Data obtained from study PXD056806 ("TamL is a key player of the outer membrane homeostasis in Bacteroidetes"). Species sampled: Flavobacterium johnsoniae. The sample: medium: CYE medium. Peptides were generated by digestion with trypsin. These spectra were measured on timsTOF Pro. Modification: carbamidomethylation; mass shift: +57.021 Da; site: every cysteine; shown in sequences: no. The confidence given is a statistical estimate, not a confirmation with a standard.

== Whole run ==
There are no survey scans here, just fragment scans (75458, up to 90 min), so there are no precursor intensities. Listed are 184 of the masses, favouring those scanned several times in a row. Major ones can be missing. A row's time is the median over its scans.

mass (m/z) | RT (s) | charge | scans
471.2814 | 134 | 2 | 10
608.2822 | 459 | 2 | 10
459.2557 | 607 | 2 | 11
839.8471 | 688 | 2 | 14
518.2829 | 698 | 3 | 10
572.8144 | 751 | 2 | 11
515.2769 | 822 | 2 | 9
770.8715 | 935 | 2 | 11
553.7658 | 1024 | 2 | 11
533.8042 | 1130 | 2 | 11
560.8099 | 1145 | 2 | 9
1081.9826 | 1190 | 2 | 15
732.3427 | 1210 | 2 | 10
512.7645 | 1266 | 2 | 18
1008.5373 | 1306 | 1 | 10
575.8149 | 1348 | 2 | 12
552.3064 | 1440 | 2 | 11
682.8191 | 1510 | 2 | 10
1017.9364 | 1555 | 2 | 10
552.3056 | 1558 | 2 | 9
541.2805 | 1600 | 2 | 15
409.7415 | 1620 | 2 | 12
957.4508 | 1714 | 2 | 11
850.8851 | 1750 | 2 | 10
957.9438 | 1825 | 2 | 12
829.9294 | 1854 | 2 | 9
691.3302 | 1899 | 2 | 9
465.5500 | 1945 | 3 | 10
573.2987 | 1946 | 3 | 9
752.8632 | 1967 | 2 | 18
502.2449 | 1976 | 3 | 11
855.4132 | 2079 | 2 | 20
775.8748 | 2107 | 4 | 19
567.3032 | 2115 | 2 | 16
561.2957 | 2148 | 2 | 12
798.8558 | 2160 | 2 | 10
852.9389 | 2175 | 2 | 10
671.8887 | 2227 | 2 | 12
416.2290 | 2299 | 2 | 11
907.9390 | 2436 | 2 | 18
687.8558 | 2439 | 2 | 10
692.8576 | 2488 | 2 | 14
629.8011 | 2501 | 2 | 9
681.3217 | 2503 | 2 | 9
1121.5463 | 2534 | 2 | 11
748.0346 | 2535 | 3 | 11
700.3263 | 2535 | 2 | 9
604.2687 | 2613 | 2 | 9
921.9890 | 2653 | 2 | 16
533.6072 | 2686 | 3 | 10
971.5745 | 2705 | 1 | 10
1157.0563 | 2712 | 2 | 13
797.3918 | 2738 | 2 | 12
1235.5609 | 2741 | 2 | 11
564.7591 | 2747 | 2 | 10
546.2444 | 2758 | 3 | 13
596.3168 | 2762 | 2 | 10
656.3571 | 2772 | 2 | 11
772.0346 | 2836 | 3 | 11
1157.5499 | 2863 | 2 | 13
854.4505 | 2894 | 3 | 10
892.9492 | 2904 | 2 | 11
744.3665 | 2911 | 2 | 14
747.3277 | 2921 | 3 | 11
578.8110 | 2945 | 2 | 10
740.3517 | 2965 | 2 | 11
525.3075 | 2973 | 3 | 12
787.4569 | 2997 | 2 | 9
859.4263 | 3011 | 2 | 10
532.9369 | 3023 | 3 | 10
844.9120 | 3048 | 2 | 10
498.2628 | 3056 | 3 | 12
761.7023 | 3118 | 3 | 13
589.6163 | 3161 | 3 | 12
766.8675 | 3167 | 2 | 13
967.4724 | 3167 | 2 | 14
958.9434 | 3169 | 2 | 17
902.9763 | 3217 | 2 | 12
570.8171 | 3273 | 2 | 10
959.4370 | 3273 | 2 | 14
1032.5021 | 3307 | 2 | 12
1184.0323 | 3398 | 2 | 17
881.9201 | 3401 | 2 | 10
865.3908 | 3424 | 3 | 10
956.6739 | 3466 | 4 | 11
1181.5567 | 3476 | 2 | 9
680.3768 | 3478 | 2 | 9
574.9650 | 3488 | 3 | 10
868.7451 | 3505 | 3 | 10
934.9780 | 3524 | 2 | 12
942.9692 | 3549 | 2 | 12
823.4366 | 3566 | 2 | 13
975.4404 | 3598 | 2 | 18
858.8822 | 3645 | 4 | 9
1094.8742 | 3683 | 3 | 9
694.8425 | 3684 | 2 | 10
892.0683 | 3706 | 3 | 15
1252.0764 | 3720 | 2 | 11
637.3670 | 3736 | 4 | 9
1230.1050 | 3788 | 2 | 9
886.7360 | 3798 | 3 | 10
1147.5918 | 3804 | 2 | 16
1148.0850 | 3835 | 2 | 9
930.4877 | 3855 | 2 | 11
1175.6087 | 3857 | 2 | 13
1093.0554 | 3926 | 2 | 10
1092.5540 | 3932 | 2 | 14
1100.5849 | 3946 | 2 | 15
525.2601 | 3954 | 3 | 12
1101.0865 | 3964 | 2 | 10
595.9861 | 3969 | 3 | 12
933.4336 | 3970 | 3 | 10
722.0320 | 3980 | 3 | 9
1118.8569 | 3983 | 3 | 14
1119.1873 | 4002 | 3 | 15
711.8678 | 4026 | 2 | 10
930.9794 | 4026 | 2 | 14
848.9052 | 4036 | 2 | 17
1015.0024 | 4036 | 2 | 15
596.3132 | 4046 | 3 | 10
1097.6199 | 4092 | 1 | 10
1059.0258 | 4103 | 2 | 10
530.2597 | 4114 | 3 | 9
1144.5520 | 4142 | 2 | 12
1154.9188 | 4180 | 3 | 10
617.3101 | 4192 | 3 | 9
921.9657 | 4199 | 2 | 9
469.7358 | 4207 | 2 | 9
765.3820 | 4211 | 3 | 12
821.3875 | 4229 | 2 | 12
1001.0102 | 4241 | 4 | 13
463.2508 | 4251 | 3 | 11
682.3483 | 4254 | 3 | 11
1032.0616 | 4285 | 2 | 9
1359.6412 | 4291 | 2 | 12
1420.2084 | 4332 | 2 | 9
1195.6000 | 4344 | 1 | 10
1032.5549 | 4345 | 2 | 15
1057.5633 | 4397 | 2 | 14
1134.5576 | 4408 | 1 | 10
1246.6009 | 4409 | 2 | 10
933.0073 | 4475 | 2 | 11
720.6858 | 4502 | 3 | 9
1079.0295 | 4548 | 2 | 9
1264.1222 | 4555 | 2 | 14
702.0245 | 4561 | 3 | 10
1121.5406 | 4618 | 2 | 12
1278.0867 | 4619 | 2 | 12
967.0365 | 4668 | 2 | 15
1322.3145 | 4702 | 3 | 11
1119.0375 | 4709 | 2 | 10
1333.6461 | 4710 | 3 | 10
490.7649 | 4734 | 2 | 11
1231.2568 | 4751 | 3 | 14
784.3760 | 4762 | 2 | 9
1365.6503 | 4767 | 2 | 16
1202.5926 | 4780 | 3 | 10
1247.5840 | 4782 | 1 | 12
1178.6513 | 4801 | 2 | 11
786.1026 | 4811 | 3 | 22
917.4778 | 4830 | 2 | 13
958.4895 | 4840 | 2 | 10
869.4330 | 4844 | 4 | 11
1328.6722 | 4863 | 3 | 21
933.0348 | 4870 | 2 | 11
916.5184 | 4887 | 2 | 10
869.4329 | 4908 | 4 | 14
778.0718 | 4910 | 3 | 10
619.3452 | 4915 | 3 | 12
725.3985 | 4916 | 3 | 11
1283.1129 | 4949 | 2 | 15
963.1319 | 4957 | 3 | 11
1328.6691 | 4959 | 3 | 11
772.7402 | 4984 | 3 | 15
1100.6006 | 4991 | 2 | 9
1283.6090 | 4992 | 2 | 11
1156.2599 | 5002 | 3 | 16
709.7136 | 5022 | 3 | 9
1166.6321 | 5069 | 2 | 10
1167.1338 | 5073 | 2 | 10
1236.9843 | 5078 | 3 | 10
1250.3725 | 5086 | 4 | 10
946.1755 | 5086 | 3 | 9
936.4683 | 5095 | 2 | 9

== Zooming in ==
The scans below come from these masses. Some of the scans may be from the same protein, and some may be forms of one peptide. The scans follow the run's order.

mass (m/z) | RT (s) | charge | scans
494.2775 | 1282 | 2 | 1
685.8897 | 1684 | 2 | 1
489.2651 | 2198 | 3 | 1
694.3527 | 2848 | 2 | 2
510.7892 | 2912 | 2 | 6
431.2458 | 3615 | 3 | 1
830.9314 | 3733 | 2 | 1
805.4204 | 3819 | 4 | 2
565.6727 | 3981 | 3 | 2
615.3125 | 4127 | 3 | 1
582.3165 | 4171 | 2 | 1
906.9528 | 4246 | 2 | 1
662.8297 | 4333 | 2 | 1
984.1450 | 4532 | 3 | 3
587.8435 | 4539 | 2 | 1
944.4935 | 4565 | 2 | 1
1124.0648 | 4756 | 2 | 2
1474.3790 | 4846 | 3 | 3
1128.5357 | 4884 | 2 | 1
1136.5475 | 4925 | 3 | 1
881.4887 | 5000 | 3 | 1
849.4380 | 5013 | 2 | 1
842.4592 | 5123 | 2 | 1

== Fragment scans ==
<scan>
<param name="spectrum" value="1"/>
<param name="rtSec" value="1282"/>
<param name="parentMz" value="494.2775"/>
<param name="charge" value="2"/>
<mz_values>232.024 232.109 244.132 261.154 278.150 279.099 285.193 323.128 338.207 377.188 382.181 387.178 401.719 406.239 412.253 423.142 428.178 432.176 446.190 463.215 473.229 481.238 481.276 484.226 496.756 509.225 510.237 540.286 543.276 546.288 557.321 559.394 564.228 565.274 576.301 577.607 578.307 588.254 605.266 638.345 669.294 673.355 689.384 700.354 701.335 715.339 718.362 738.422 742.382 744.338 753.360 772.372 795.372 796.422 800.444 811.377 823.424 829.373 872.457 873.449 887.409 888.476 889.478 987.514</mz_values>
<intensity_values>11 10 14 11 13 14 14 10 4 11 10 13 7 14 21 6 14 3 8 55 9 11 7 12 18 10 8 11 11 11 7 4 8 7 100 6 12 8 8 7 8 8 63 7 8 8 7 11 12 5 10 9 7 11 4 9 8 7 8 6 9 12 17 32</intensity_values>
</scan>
Fragment annotation: {"y2": 261.154, "y4": 463.215, "y4^2": 232.109, "y5": 576.301, "y6": 689.384, "y8": 888.476, "b4": 412.253, "y2-NH3": 244.132, "y4-NH3": 446.190, "b8-H2O": 823.424}
Sequence: VAQLISDNK - 99%

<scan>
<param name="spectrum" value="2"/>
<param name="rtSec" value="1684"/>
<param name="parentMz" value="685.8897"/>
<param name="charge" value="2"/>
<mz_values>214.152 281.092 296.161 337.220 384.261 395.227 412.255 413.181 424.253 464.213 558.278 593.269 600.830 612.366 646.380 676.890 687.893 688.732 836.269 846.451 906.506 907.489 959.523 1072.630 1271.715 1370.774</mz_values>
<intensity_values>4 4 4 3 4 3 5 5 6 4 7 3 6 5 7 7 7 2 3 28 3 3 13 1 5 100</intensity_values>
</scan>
Relative to scan 1, this peptide measures about 383.22 Da heavier. Recurring here: scan 1's b4. Shifted by that mass: scan 1's y4 to 846.451 (y7 here), y5 to 959.523 (y8 here), y6 to 1072.630 (y9 here), y8 to 1271.715 (y11 here).
Fragment annotation: {"y7": 846.451, "y8": 959.523, "y9": 1072.630, "y10^2": 600.830, "y11": 1271.715, "b4": 412.255, "b6": 612.366, "b4-NH3": 395.227, "a4": 384.261, "p-H2O^2": 676.890, "p": 1370.774}
Sequence: VAQLISDNKINR - 99%

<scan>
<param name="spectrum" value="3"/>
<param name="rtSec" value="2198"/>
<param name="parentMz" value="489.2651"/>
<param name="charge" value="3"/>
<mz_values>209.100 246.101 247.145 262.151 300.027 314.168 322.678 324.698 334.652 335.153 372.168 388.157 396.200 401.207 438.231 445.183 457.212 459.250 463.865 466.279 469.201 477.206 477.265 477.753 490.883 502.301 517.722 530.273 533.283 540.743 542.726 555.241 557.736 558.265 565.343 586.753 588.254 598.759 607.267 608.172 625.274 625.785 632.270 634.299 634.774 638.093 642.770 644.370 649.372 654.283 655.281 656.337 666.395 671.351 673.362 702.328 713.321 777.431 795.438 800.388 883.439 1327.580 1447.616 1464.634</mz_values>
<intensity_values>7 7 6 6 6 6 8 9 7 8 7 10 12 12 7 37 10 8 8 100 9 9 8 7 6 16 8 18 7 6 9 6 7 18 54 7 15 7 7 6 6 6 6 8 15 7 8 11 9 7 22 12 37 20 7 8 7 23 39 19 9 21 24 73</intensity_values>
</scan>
Fragment annotation: {"y3": 466.279, "y4": 565.343, "y5": 666.395, "y6": 795.438, "b4": 445.183, "b5": 558.265, "b6": 671.351, "b7": 800.388, "y5-NH3": 649.372, "y5-H2O^2": 324.698, "y6-H2O": 777.431, "y8-H2O^2": 502.301, "b8-H2O": 883.439, "a5": 530.273}
Sequence: GSHYLIETVYKR - 99%

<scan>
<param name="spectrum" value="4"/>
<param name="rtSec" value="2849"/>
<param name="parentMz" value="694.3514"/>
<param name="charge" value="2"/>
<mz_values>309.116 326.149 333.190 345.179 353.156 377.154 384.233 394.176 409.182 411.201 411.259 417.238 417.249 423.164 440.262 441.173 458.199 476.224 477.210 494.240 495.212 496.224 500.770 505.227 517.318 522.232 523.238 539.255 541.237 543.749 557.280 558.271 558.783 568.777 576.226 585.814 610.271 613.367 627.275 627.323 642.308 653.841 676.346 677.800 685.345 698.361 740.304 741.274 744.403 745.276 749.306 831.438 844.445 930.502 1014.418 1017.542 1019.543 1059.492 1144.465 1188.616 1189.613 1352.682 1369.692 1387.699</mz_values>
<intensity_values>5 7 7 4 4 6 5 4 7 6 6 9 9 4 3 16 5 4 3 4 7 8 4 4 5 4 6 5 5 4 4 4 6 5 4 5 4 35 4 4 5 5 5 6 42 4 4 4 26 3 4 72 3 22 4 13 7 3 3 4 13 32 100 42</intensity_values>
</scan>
Fragment annotation: {"y3": 417.249, "y5": 613.367, "y6": 744.403, "y7": 831.438, "y8": 930.502, "y9": 1017.542, "y11": 1188.616, "b5": 458.199, "y9-NH3^2": 500.770, "y10-H2O^2": 557.280, "b4-H2O": 353.156, "b5-NH3": 441.173, "b6-H2O": 539.255, "b7-NH3": 627.275, "p-H2O^2": 685.345, "p": 1387.699}
Sequence: QAGNSVSMPVIER - 99%

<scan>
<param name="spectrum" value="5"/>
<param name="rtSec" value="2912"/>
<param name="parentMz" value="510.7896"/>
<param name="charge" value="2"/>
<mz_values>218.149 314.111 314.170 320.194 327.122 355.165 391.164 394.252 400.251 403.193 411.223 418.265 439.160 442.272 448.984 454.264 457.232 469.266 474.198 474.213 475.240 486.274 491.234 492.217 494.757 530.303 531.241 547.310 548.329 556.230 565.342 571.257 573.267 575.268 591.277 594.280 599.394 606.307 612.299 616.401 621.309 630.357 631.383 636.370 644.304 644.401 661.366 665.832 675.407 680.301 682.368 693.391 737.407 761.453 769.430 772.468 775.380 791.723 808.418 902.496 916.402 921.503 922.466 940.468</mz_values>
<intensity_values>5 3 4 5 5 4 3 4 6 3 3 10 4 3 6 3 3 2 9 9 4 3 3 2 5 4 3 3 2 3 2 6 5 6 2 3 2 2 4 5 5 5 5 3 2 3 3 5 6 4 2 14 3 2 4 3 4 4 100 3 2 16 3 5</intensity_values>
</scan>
Fragment annotation: {"y2": 218.149, "y4": 418.265, "y6": 636.370, "y7": 693.391, "y8": 808.418, "y9": 921.503, "y4-H2O": 400.251}
Sequence: VLDGAFTVAK - 99%

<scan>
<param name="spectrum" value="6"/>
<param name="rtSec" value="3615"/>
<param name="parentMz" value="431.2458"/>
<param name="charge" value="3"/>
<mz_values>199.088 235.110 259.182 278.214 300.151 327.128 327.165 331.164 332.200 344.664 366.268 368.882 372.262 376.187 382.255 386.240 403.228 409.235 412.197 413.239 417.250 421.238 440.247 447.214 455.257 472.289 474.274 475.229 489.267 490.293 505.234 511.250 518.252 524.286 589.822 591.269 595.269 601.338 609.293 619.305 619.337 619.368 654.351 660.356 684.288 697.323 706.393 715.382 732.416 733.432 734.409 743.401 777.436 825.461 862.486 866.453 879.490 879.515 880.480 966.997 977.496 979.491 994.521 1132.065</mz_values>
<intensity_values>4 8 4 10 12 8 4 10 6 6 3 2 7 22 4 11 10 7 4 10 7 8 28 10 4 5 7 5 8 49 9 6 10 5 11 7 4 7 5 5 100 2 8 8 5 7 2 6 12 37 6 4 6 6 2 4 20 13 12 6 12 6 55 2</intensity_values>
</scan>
Fragment annotation: {"y4": 490.293, "y5": 619.337, "y6": 732.416, "y7": 879.490, "y7^2": 440.247, "y8": 994.521, "y10^2": 589.822, "b4": 413.239, "y3-NH3": 386.240, "y4-H2O": 472.289, "y5-H2O": 601.338, "y6-NH3": 715.382, "y8-NH3": 977.496, "internal-LDF": 376.187, "internal-LDFL": 489.267}
Sequence: IALDFLESQKK - 99%

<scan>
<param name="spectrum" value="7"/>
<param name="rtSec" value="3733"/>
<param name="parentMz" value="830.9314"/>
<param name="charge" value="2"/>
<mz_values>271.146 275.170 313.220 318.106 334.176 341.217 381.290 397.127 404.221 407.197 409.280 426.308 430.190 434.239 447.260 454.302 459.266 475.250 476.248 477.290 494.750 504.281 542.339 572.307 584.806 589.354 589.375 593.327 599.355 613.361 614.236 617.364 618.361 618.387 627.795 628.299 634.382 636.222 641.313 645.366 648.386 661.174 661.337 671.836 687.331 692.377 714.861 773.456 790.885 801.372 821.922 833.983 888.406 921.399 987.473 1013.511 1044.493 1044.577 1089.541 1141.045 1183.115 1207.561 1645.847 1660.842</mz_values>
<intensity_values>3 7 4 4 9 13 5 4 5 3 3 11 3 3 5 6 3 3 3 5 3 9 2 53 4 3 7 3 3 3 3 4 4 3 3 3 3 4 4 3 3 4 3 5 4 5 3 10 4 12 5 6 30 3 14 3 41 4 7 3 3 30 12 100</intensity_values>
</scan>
Fragment annotation: {"y2": 275.170, "y4": 475.250, "y5": 572.307, "y6": 687.331, "y7": 801.372, "y8": 888.406, "y9": 987.473, "y10": 1044.493, "y11": 1207.561, "b4": 341.217, "b5": 454.302, "b6": 617.364, "b8": 773.456, "b6-H2O": 599.355, "a5": 426.308, "p-H2O^2": 821.922, "p": 1660.842, "internal-GLY": 334.176, "internal-IGLY": 447.260}
Sequence: LGIGLYGVSNDPAEQK - 99%

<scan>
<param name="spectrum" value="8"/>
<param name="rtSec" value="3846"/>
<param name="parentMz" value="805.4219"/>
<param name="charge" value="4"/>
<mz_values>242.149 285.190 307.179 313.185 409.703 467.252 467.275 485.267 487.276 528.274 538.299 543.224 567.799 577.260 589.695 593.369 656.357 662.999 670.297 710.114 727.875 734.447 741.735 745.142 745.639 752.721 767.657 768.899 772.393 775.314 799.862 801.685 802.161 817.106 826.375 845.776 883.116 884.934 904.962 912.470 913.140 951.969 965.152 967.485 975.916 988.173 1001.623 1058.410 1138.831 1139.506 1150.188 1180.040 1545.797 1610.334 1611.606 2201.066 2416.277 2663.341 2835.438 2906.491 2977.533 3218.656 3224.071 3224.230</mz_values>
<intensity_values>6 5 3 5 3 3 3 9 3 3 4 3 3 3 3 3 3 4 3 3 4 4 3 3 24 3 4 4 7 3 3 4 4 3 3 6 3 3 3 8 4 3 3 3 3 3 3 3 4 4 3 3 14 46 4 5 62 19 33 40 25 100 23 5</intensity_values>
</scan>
Fragment annotation: -
Sequence: no peptide assigned

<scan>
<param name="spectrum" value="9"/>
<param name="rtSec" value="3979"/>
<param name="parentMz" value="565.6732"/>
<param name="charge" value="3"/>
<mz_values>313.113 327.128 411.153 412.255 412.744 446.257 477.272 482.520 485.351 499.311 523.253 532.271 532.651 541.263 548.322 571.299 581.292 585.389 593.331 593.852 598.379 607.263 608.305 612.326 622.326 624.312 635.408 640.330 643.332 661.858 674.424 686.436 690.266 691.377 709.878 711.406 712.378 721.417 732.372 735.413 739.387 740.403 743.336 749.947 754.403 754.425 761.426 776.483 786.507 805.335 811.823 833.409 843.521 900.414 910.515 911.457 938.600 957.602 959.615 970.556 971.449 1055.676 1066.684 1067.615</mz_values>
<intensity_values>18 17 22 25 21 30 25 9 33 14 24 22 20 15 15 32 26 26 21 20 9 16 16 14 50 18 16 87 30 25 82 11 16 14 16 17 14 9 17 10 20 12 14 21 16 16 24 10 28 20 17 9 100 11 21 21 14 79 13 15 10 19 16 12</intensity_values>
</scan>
Fragment annotation: {"y4": 485.351, "y7": 786.507, "y8": 843.521, "y10": 1055.676, "y12^2": 635.408, "y14^2": 749.947, "y15^3": 532.651, "b6": 640.330, "b7": 739.387, "y9-H2O": 938.600, "b6-H2O": 622.326, "a7": 711.406, "internal-PND": 327.128, "internal-PNDTI": 541.263}
Sequence: VPNDTIVLGLSTPLKK - 90%

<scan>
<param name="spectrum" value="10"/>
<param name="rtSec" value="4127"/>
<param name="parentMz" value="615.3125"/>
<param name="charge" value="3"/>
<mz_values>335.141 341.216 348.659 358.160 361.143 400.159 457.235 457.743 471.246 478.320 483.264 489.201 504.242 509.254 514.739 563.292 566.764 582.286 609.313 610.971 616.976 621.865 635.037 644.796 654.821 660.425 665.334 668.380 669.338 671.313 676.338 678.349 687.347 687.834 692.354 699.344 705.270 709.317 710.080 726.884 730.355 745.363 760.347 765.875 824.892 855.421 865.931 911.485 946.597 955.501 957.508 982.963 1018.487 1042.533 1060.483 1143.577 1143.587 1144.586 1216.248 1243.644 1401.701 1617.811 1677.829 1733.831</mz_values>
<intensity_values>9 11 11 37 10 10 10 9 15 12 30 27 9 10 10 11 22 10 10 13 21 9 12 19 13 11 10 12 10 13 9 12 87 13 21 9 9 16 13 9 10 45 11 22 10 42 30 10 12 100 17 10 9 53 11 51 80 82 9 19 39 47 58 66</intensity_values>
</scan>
Fragment annotation: {"y4": 483.264, "y6": 745.363, "y8": 955.501, "y9": 1042.533, "y10": 1143.577, "y12^2": 687.347, "y15^2": 865.931, "b3": 358.160, "b4": 471.246, "y10-H2O^2": 563.292, "y12-H2O^2": 678.349, "p-H2O^3": 609.313, "internal-FDH": 400.159, "internal-DELM": 489.201}
Sequence: IDELMVTSPIFDHQAK - 99%

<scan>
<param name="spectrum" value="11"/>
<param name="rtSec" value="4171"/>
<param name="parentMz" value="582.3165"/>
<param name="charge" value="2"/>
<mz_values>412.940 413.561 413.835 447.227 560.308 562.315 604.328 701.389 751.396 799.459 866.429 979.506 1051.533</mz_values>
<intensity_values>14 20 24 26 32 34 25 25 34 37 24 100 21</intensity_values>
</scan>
Compared with scan 6, this peptide measures about 128.10 Da lighter. Moved by the same mass: that scan's y6 to 604.328 (y5 here), y7 to 751.396 (y6 here), y8 to 866.429 (y7 here).
Fragment annotation: {"y5": 604.328, "y6": 751.396, "y7": 866.429, "y8": 979.506, "b5": 560.308}
Sequence: IALDFLESQK - 90%

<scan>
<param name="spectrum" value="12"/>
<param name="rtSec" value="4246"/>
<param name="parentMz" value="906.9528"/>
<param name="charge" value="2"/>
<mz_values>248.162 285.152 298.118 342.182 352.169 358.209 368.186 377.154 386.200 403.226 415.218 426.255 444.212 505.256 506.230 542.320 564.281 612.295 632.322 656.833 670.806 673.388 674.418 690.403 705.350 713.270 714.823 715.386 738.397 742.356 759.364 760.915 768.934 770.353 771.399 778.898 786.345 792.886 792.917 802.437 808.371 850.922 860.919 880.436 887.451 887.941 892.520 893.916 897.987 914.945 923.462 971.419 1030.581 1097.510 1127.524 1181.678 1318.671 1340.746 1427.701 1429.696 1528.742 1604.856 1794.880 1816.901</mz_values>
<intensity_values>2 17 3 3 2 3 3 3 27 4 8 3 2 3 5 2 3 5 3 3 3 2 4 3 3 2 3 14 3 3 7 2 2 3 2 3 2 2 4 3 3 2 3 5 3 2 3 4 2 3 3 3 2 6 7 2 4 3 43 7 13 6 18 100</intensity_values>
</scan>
Fragment annotation: {"y3": 403.226, "y12": 1427.701, "y13": 1528.742, "b3": 285.152, "b4": 386.200, "b6": 612.295, "b10": 1097.510, "y11-H2O^2": 656.833, "y12-H2O^2": 705.350, "b4-H2O": 368.186, "a4": 358.209}
Sequence: NGLTPEDEQIEALVER - 90%

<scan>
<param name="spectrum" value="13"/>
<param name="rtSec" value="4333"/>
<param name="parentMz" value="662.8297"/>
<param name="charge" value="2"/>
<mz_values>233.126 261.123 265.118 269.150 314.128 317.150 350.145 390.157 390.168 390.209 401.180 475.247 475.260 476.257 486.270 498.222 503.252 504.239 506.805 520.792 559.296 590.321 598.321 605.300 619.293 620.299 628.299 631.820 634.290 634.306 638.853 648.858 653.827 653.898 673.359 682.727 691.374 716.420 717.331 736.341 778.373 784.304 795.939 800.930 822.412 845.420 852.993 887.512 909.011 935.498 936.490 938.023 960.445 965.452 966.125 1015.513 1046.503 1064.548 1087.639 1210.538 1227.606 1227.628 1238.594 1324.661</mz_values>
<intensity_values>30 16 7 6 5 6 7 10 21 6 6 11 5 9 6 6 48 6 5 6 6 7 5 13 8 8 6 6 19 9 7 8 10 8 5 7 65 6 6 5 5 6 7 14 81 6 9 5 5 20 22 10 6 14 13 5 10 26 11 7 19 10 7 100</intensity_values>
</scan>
Fragment annotation: {"y3": 390.209, "y5": 590.321, "y6": 691.374, "y7": 822.412, "y8": 935.498, "y9": 1064.548, "y10": 1227.606, "b2": 261.123, "b3": 390.168, "b4": 503.252, "b5": 634.290, "y4-NH3": 486.270, "y6-H2O": 673.359, "y10-H2O^2": 605.300, "b6-H2O": 717.331, "a2": 233.126, "p-H2O^2": 653.827, "p": 1324.661}
Sequence: PYEIMTSISQR - 99%

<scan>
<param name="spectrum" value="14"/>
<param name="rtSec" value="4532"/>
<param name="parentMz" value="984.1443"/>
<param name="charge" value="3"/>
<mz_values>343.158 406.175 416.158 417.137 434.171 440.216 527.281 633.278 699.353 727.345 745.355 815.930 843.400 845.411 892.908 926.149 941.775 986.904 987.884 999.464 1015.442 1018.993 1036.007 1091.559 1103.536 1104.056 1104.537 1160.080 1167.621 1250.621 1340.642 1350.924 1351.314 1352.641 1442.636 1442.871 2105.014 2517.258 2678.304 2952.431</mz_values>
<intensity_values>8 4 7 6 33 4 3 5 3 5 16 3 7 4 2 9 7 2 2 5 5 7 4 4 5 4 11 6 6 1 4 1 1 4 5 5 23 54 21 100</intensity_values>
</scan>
Fragment annotation: {"y7": 843.400, "y20": 2105.014, "y21^2": 1103.536, "y22^2": 1160.080, "y24": 2517.258, "b4": 434.171, "b7": 745.355, "b18^2": 892.908, "y24-NH3^2": 1250.621, "b4-H2O": 416.158, "b7-H2O": 727.345, "a4": 406.175}
Sequence: SSVCPTLTANMGTGGHNVPLITTDFGFR - 90%

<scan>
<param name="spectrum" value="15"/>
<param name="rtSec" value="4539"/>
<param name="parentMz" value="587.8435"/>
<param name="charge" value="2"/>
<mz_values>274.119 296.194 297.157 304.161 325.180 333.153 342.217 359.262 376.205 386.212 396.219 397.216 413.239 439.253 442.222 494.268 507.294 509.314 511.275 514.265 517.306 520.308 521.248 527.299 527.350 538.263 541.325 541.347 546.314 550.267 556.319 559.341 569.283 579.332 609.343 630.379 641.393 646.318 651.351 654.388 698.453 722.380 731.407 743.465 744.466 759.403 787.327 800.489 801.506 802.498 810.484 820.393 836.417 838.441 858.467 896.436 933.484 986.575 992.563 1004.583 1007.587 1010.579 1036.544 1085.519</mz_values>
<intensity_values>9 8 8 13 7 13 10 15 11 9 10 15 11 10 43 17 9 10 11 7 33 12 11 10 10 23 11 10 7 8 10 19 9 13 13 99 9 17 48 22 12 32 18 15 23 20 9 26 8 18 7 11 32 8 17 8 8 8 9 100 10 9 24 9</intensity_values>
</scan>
Fragment annotation: {"y3": 359.262, "y5": 559.341, "y6": 630.379, "y7": 743.465, "y8": 800.489, "y10": 1004.583, "y5-H2O": 541.325, "y10-H2O": 986.575, "b6-H2O": 527.299, "b11-H2O": 1010.579, "p-NH3^2": 579.332, "internal-EALV": 413.239}
Sequence: GIGFGIAEALVK - 99%

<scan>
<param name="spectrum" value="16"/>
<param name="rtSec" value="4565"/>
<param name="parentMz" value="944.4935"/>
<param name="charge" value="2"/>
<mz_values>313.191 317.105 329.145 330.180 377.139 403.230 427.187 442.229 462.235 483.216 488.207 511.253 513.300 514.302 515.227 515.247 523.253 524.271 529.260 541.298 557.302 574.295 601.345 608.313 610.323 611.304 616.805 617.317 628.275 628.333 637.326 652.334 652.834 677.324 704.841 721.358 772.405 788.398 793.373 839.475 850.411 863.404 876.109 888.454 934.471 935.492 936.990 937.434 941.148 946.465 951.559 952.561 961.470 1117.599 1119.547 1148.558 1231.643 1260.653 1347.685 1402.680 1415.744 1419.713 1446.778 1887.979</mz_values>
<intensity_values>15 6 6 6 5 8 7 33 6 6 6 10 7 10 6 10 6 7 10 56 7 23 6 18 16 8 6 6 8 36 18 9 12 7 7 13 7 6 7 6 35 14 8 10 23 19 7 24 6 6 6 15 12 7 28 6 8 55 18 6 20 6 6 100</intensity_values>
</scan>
Fragment annotation: {"y3": 403.230, "y5": 574.295, "y6": 721.358, "y7": 850.411, "y8": 937.434, "y11": 1260.653, "y12": 1347.685, "y13": 1446.778, "y14^2": 788.398, "b3": 313.191, "b4": 442.229, "b5": 541.298, "b6": 628.333, "b9": 951.559, "b5-NH3": 524.271, "b6-H2O": 610.323, "b6-NH3": 611.304, "a5": 513.300, "p-H2O^2": 935.492, "p": 1887.979, "internal-AQE": 329.145}
Sequence: IAQEVSPLLSEFGNDIR - 99%

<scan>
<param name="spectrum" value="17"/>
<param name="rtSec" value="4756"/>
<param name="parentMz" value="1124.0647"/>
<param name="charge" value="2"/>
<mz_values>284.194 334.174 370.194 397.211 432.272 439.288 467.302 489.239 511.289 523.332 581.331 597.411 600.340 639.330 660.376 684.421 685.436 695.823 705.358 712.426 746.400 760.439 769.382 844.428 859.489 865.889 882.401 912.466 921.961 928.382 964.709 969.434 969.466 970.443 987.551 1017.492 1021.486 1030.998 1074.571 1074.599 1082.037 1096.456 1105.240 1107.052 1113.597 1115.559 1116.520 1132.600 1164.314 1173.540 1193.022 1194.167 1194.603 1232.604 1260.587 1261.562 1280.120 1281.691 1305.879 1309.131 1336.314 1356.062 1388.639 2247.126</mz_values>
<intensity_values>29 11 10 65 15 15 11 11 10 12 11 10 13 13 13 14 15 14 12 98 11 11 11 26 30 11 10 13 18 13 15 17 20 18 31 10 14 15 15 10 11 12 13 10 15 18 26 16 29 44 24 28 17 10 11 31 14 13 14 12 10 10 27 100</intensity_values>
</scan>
Fragment annotation: {"y3": 397.211, "y5": 639.330, "y8": 969.466, "y9": 1116.520, "y10": 1173.540, "y11": 1260.587, "y12": 1388.639, "y15^2": 882.401, "b3": 284.194, "b7": 712.426, "b8": 859.489, "b9": 987.551, "b10": 1074.571, "b6-H2O": 581.331, "b11-H2O": 1113.597, "p-NH3^2": 1115.559, "p": 2247.126}
Sequence: AVILSDIFQSGFSNEELYSK - 99%

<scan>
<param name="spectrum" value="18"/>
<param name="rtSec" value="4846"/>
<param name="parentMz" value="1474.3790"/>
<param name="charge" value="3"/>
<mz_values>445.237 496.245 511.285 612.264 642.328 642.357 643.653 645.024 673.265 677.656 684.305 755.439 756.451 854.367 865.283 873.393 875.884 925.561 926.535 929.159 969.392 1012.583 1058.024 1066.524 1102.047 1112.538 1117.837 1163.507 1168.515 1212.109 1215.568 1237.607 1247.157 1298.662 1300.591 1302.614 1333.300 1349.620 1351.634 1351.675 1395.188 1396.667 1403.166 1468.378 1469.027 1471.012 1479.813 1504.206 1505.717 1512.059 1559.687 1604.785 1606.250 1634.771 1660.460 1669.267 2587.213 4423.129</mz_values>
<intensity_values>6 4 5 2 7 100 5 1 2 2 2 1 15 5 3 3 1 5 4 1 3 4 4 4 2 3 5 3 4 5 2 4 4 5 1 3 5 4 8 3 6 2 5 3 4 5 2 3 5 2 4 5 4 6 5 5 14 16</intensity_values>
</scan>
Fragment annotation: -
Sequence: unassigned

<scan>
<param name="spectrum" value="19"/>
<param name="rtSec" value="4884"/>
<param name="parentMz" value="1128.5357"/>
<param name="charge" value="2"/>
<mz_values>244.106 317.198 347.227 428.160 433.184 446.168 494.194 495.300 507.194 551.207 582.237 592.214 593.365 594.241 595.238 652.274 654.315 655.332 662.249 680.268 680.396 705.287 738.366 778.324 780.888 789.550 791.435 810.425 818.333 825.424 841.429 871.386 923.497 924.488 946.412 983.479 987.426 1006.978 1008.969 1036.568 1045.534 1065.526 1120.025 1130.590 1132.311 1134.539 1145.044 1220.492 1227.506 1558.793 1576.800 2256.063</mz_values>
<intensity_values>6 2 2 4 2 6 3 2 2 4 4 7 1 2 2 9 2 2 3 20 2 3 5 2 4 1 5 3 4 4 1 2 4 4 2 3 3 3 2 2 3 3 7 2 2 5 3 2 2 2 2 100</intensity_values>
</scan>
Fragment annotation: {"y3": 347.227, "y5": 593.365, "y6": 680.396, "y9": 1036.568, "y13": 1576.800, "y17^2": 1006.978, "b2": 244.106, "b4": 446.168, "b6": 680.268, "b10": 1220.492, "y7-H2O": 791.435, "y13-H2O": 1558.793, "b4-H2O": 428.160, "b6-H2O": 662.249, "a6": 652.274, "p-NH3^2": 1120.025, "p": 2256.063}
Sequence: GWSDYAPEQWLNESVFSIK - 90%

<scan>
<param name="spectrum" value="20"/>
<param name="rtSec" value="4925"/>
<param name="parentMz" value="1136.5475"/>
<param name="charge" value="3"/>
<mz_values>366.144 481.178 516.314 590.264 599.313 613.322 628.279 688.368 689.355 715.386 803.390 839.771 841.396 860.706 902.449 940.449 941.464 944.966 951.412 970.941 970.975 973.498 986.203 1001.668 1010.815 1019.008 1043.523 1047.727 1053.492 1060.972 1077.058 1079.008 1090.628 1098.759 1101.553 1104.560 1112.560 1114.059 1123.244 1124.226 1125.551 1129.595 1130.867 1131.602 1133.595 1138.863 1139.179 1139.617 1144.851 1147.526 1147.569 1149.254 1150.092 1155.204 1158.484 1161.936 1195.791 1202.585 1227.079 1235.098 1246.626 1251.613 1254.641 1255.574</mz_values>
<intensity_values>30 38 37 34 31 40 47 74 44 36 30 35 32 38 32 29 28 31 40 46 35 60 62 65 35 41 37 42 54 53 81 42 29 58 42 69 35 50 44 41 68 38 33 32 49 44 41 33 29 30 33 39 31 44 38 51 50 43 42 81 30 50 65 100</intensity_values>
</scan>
Fragment annotation: {"y4": 516.314, "y6": 688.368, "y9": 1053.492, "y11": 1255.574, "y11^2": 628.279, "y19^2": 1079.008, "b6": 613.322, "b12": 1251.613, "y17-H2O^2": 970.941, "p-NH3^3": 1130.867}
Sequence: AEIDAIVNNPDVPTFENTIVAMDYSGDILDR - 60%

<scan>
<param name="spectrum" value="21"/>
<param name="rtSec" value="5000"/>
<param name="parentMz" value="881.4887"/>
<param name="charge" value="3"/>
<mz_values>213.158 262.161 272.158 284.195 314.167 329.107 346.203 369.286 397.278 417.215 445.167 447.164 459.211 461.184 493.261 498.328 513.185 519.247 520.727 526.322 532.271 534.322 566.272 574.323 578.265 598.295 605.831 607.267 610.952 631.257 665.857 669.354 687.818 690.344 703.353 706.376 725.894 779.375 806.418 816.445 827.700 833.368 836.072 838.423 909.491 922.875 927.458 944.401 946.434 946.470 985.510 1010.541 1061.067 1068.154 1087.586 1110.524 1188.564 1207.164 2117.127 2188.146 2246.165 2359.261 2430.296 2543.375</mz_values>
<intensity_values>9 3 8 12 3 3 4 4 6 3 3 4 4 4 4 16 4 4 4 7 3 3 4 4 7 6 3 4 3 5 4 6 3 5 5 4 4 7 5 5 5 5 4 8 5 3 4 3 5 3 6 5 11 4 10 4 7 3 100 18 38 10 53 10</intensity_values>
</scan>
Fragment annotation: {"y11^2": 669.354, "y17^2": 1010.541, "y18": 2117.127, "y19": 2246.165, "y20": 2359.261, "y21": 2430.296, "y22": 2543.375, "b2": 213.158, "b3": 284.195, "b4": 397.278, "b5": 526.322, "a4": 369.286, "a5": 498.328}
Sequence: VLALEPEVILLDEPFSQIDAFRK - 90%

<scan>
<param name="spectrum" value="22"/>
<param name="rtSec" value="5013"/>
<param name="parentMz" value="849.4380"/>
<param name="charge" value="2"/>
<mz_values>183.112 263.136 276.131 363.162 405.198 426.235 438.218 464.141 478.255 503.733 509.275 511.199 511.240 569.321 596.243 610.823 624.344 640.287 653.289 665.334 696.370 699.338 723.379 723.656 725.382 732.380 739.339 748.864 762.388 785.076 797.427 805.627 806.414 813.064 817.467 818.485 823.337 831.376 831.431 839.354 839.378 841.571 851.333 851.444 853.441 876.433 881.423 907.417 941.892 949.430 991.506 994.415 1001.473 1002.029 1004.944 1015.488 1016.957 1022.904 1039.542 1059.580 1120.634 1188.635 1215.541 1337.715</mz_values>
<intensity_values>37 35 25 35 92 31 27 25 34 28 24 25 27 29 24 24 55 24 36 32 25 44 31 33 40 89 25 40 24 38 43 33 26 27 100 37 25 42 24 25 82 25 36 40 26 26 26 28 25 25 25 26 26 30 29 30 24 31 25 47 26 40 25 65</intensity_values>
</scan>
Fragment annotation: {"y3": 405.198, "y7": 817.467, "y9": 1059.580, "y10": 1188.635, "y12^2": 732.380, "b3": 363.162, "y12-H2O^2": 723.379}
Sequence: SFQFEEIVSLLEEK - 90%

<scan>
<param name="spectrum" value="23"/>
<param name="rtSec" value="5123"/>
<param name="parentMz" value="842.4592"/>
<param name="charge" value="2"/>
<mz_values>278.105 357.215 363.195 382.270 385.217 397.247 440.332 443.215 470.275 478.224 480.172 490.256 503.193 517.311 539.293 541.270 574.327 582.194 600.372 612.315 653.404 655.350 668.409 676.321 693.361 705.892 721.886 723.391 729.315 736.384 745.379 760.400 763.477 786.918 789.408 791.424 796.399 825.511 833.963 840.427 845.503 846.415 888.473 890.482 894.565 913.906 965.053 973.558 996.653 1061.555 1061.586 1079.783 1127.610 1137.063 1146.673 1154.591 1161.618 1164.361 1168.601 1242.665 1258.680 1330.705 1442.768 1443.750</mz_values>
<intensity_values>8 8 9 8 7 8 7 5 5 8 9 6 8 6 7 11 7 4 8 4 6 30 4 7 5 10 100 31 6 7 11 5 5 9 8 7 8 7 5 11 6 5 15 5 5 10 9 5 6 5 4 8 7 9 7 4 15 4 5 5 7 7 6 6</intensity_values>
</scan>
Fragment annotation: {"y7": 845.503, "y8": 973.558, "y11": 1258.680, "y13": 1442.768, "y13^2": 721.886, "b5": 541.270, "b11": 1168.601, "b7-H2O": 693.361}
Sequence: IQPSDIGQMVVDLLR - 90%

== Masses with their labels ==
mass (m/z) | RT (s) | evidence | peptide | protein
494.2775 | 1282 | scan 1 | VAQLISDNK | Alanine racemase (A5FKC2)
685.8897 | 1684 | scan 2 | VAQLISDNKINR | Alanine racemase (A5FKC2)
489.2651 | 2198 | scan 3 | GSHYLIETVYKR | ABC-type Fe3+/spermidine/putrescine transport systems, ATPase components (A0A1M7DJL4)
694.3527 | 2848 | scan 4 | QAGNSVSMPVIER | Cytosine-specific methyltransferase (A0A1M5TIV0)
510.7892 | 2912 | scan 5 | VLDGAFTVAK | Peptidase family M3 Oligopeptidase A (A5FMU9)
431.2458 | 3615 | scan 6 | IALDFLESQKK | Alanine racemase (A5FKC2)
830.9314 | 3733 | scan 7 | LGIGLYGVSNDPAEQK | Alanine racemase (A5FKC2)
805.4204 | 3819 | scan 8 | no label | -
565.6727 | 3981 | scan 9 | VPNDTIVLGLSTPLKK | Leucine-rich repeat domain-containing protein (A5FEK9)
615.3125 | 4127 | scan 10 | IDELMVTSPIFDHQAK | Luciferase-like monooxygenase (A5FIF4)
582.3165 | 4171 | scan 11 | IALDFLESQK | Alanine racemase (A5FKC2)
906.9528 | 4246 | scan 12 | NGLTPEDEQIEALVER | histidine kinase (A5FD80)
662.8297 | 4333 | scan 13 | PYEIMTSISQR | Alanine racemase (A5FKC2)
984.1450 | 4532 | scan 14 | SSVCPTLTANMGTGGHNVPLITTDFGFR | Cytosine-specific methyltransferase (A0A1M5TIV0)
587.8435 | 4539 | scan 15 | GIGFGIAEALVK | Short-chain dehydrogenase/reductase SDR (A5FD86)
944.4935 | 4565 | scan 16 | IAQEVSPLLSEFGNDIR | Peptidase family M3 Oligopeptidase A (A5FMU9)
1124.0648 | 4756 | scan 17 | AVILSDIFQSGFSNEELYSK | Alanine racemase (A5FKC2)
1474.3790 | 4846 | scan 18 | no label | -
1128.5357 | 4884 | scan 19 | GWSDYAPEQWLNESVFSIK | 3-oxoacyl-[acyl-carrier-protein] synthase-3 (A0A1M6PZH4)
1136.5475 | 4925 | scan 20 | AEIDAIVNNPDVPTFENTIVAMDYSGDILDR (uncertain) | Peptidase family M3 Oligopeptidase A (A5FMU9), if the peptide is right
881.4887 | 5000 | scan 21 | VLALEPEVILLDEPFSQIDAFRK | ABC-type Fe3+/spermidine/putrescine transport systems, ATPase components (A0A1M7DJL4)
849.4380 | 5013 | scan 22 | SFQFEEIVSLLEEK | Alanine racemase (A5FKC2)
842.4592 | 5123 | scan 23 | IQPSDIGQMVVDLLR | Short-chain dehydrogenase/reductase SDR (A5FD86)

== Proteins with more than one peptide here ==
- Scans 1, 2, 6, 7, 11, 13, 17 and 22: 8 peptides of Alanine racemase (Fjoh_1318, A5FKC2). These scans cover residues 350-360, 365-396, 444-457, 677-692 and 805-815 of its 822 residues.
- Scans 3 and 21: 2 peptides of ABC-type Fe3+/spermidine/putrescine transport systems, ATPase components (SAMN05444388_103240, A0A1M7DJL4). These scans cover residues 147-169 and 281-292 of its 316 residues.
- Scans 4 and 14: 2 peptides of Cytosine-specific methyltransferase (SAMN05444388_111151, A0A1M5TIV0). These scans cover residues 236-263 and 293-305 of its 329 residues.
- Scans 5 and 16: 2 peptides of Peptidase family M3 Oligopeptidase A (Fjoh_0429, A5FMU9). These scans cover residues 88-104 and 361-370 of its 675 residues. Scan 20 may belong here too.
- Scans 15 and 23: 2 peptides of Short-chain dehydrogenase/reductase SDR (Fjoh_3826, A5FD86). These scans cover residues 17-28 and 202-216 of its 234 residues.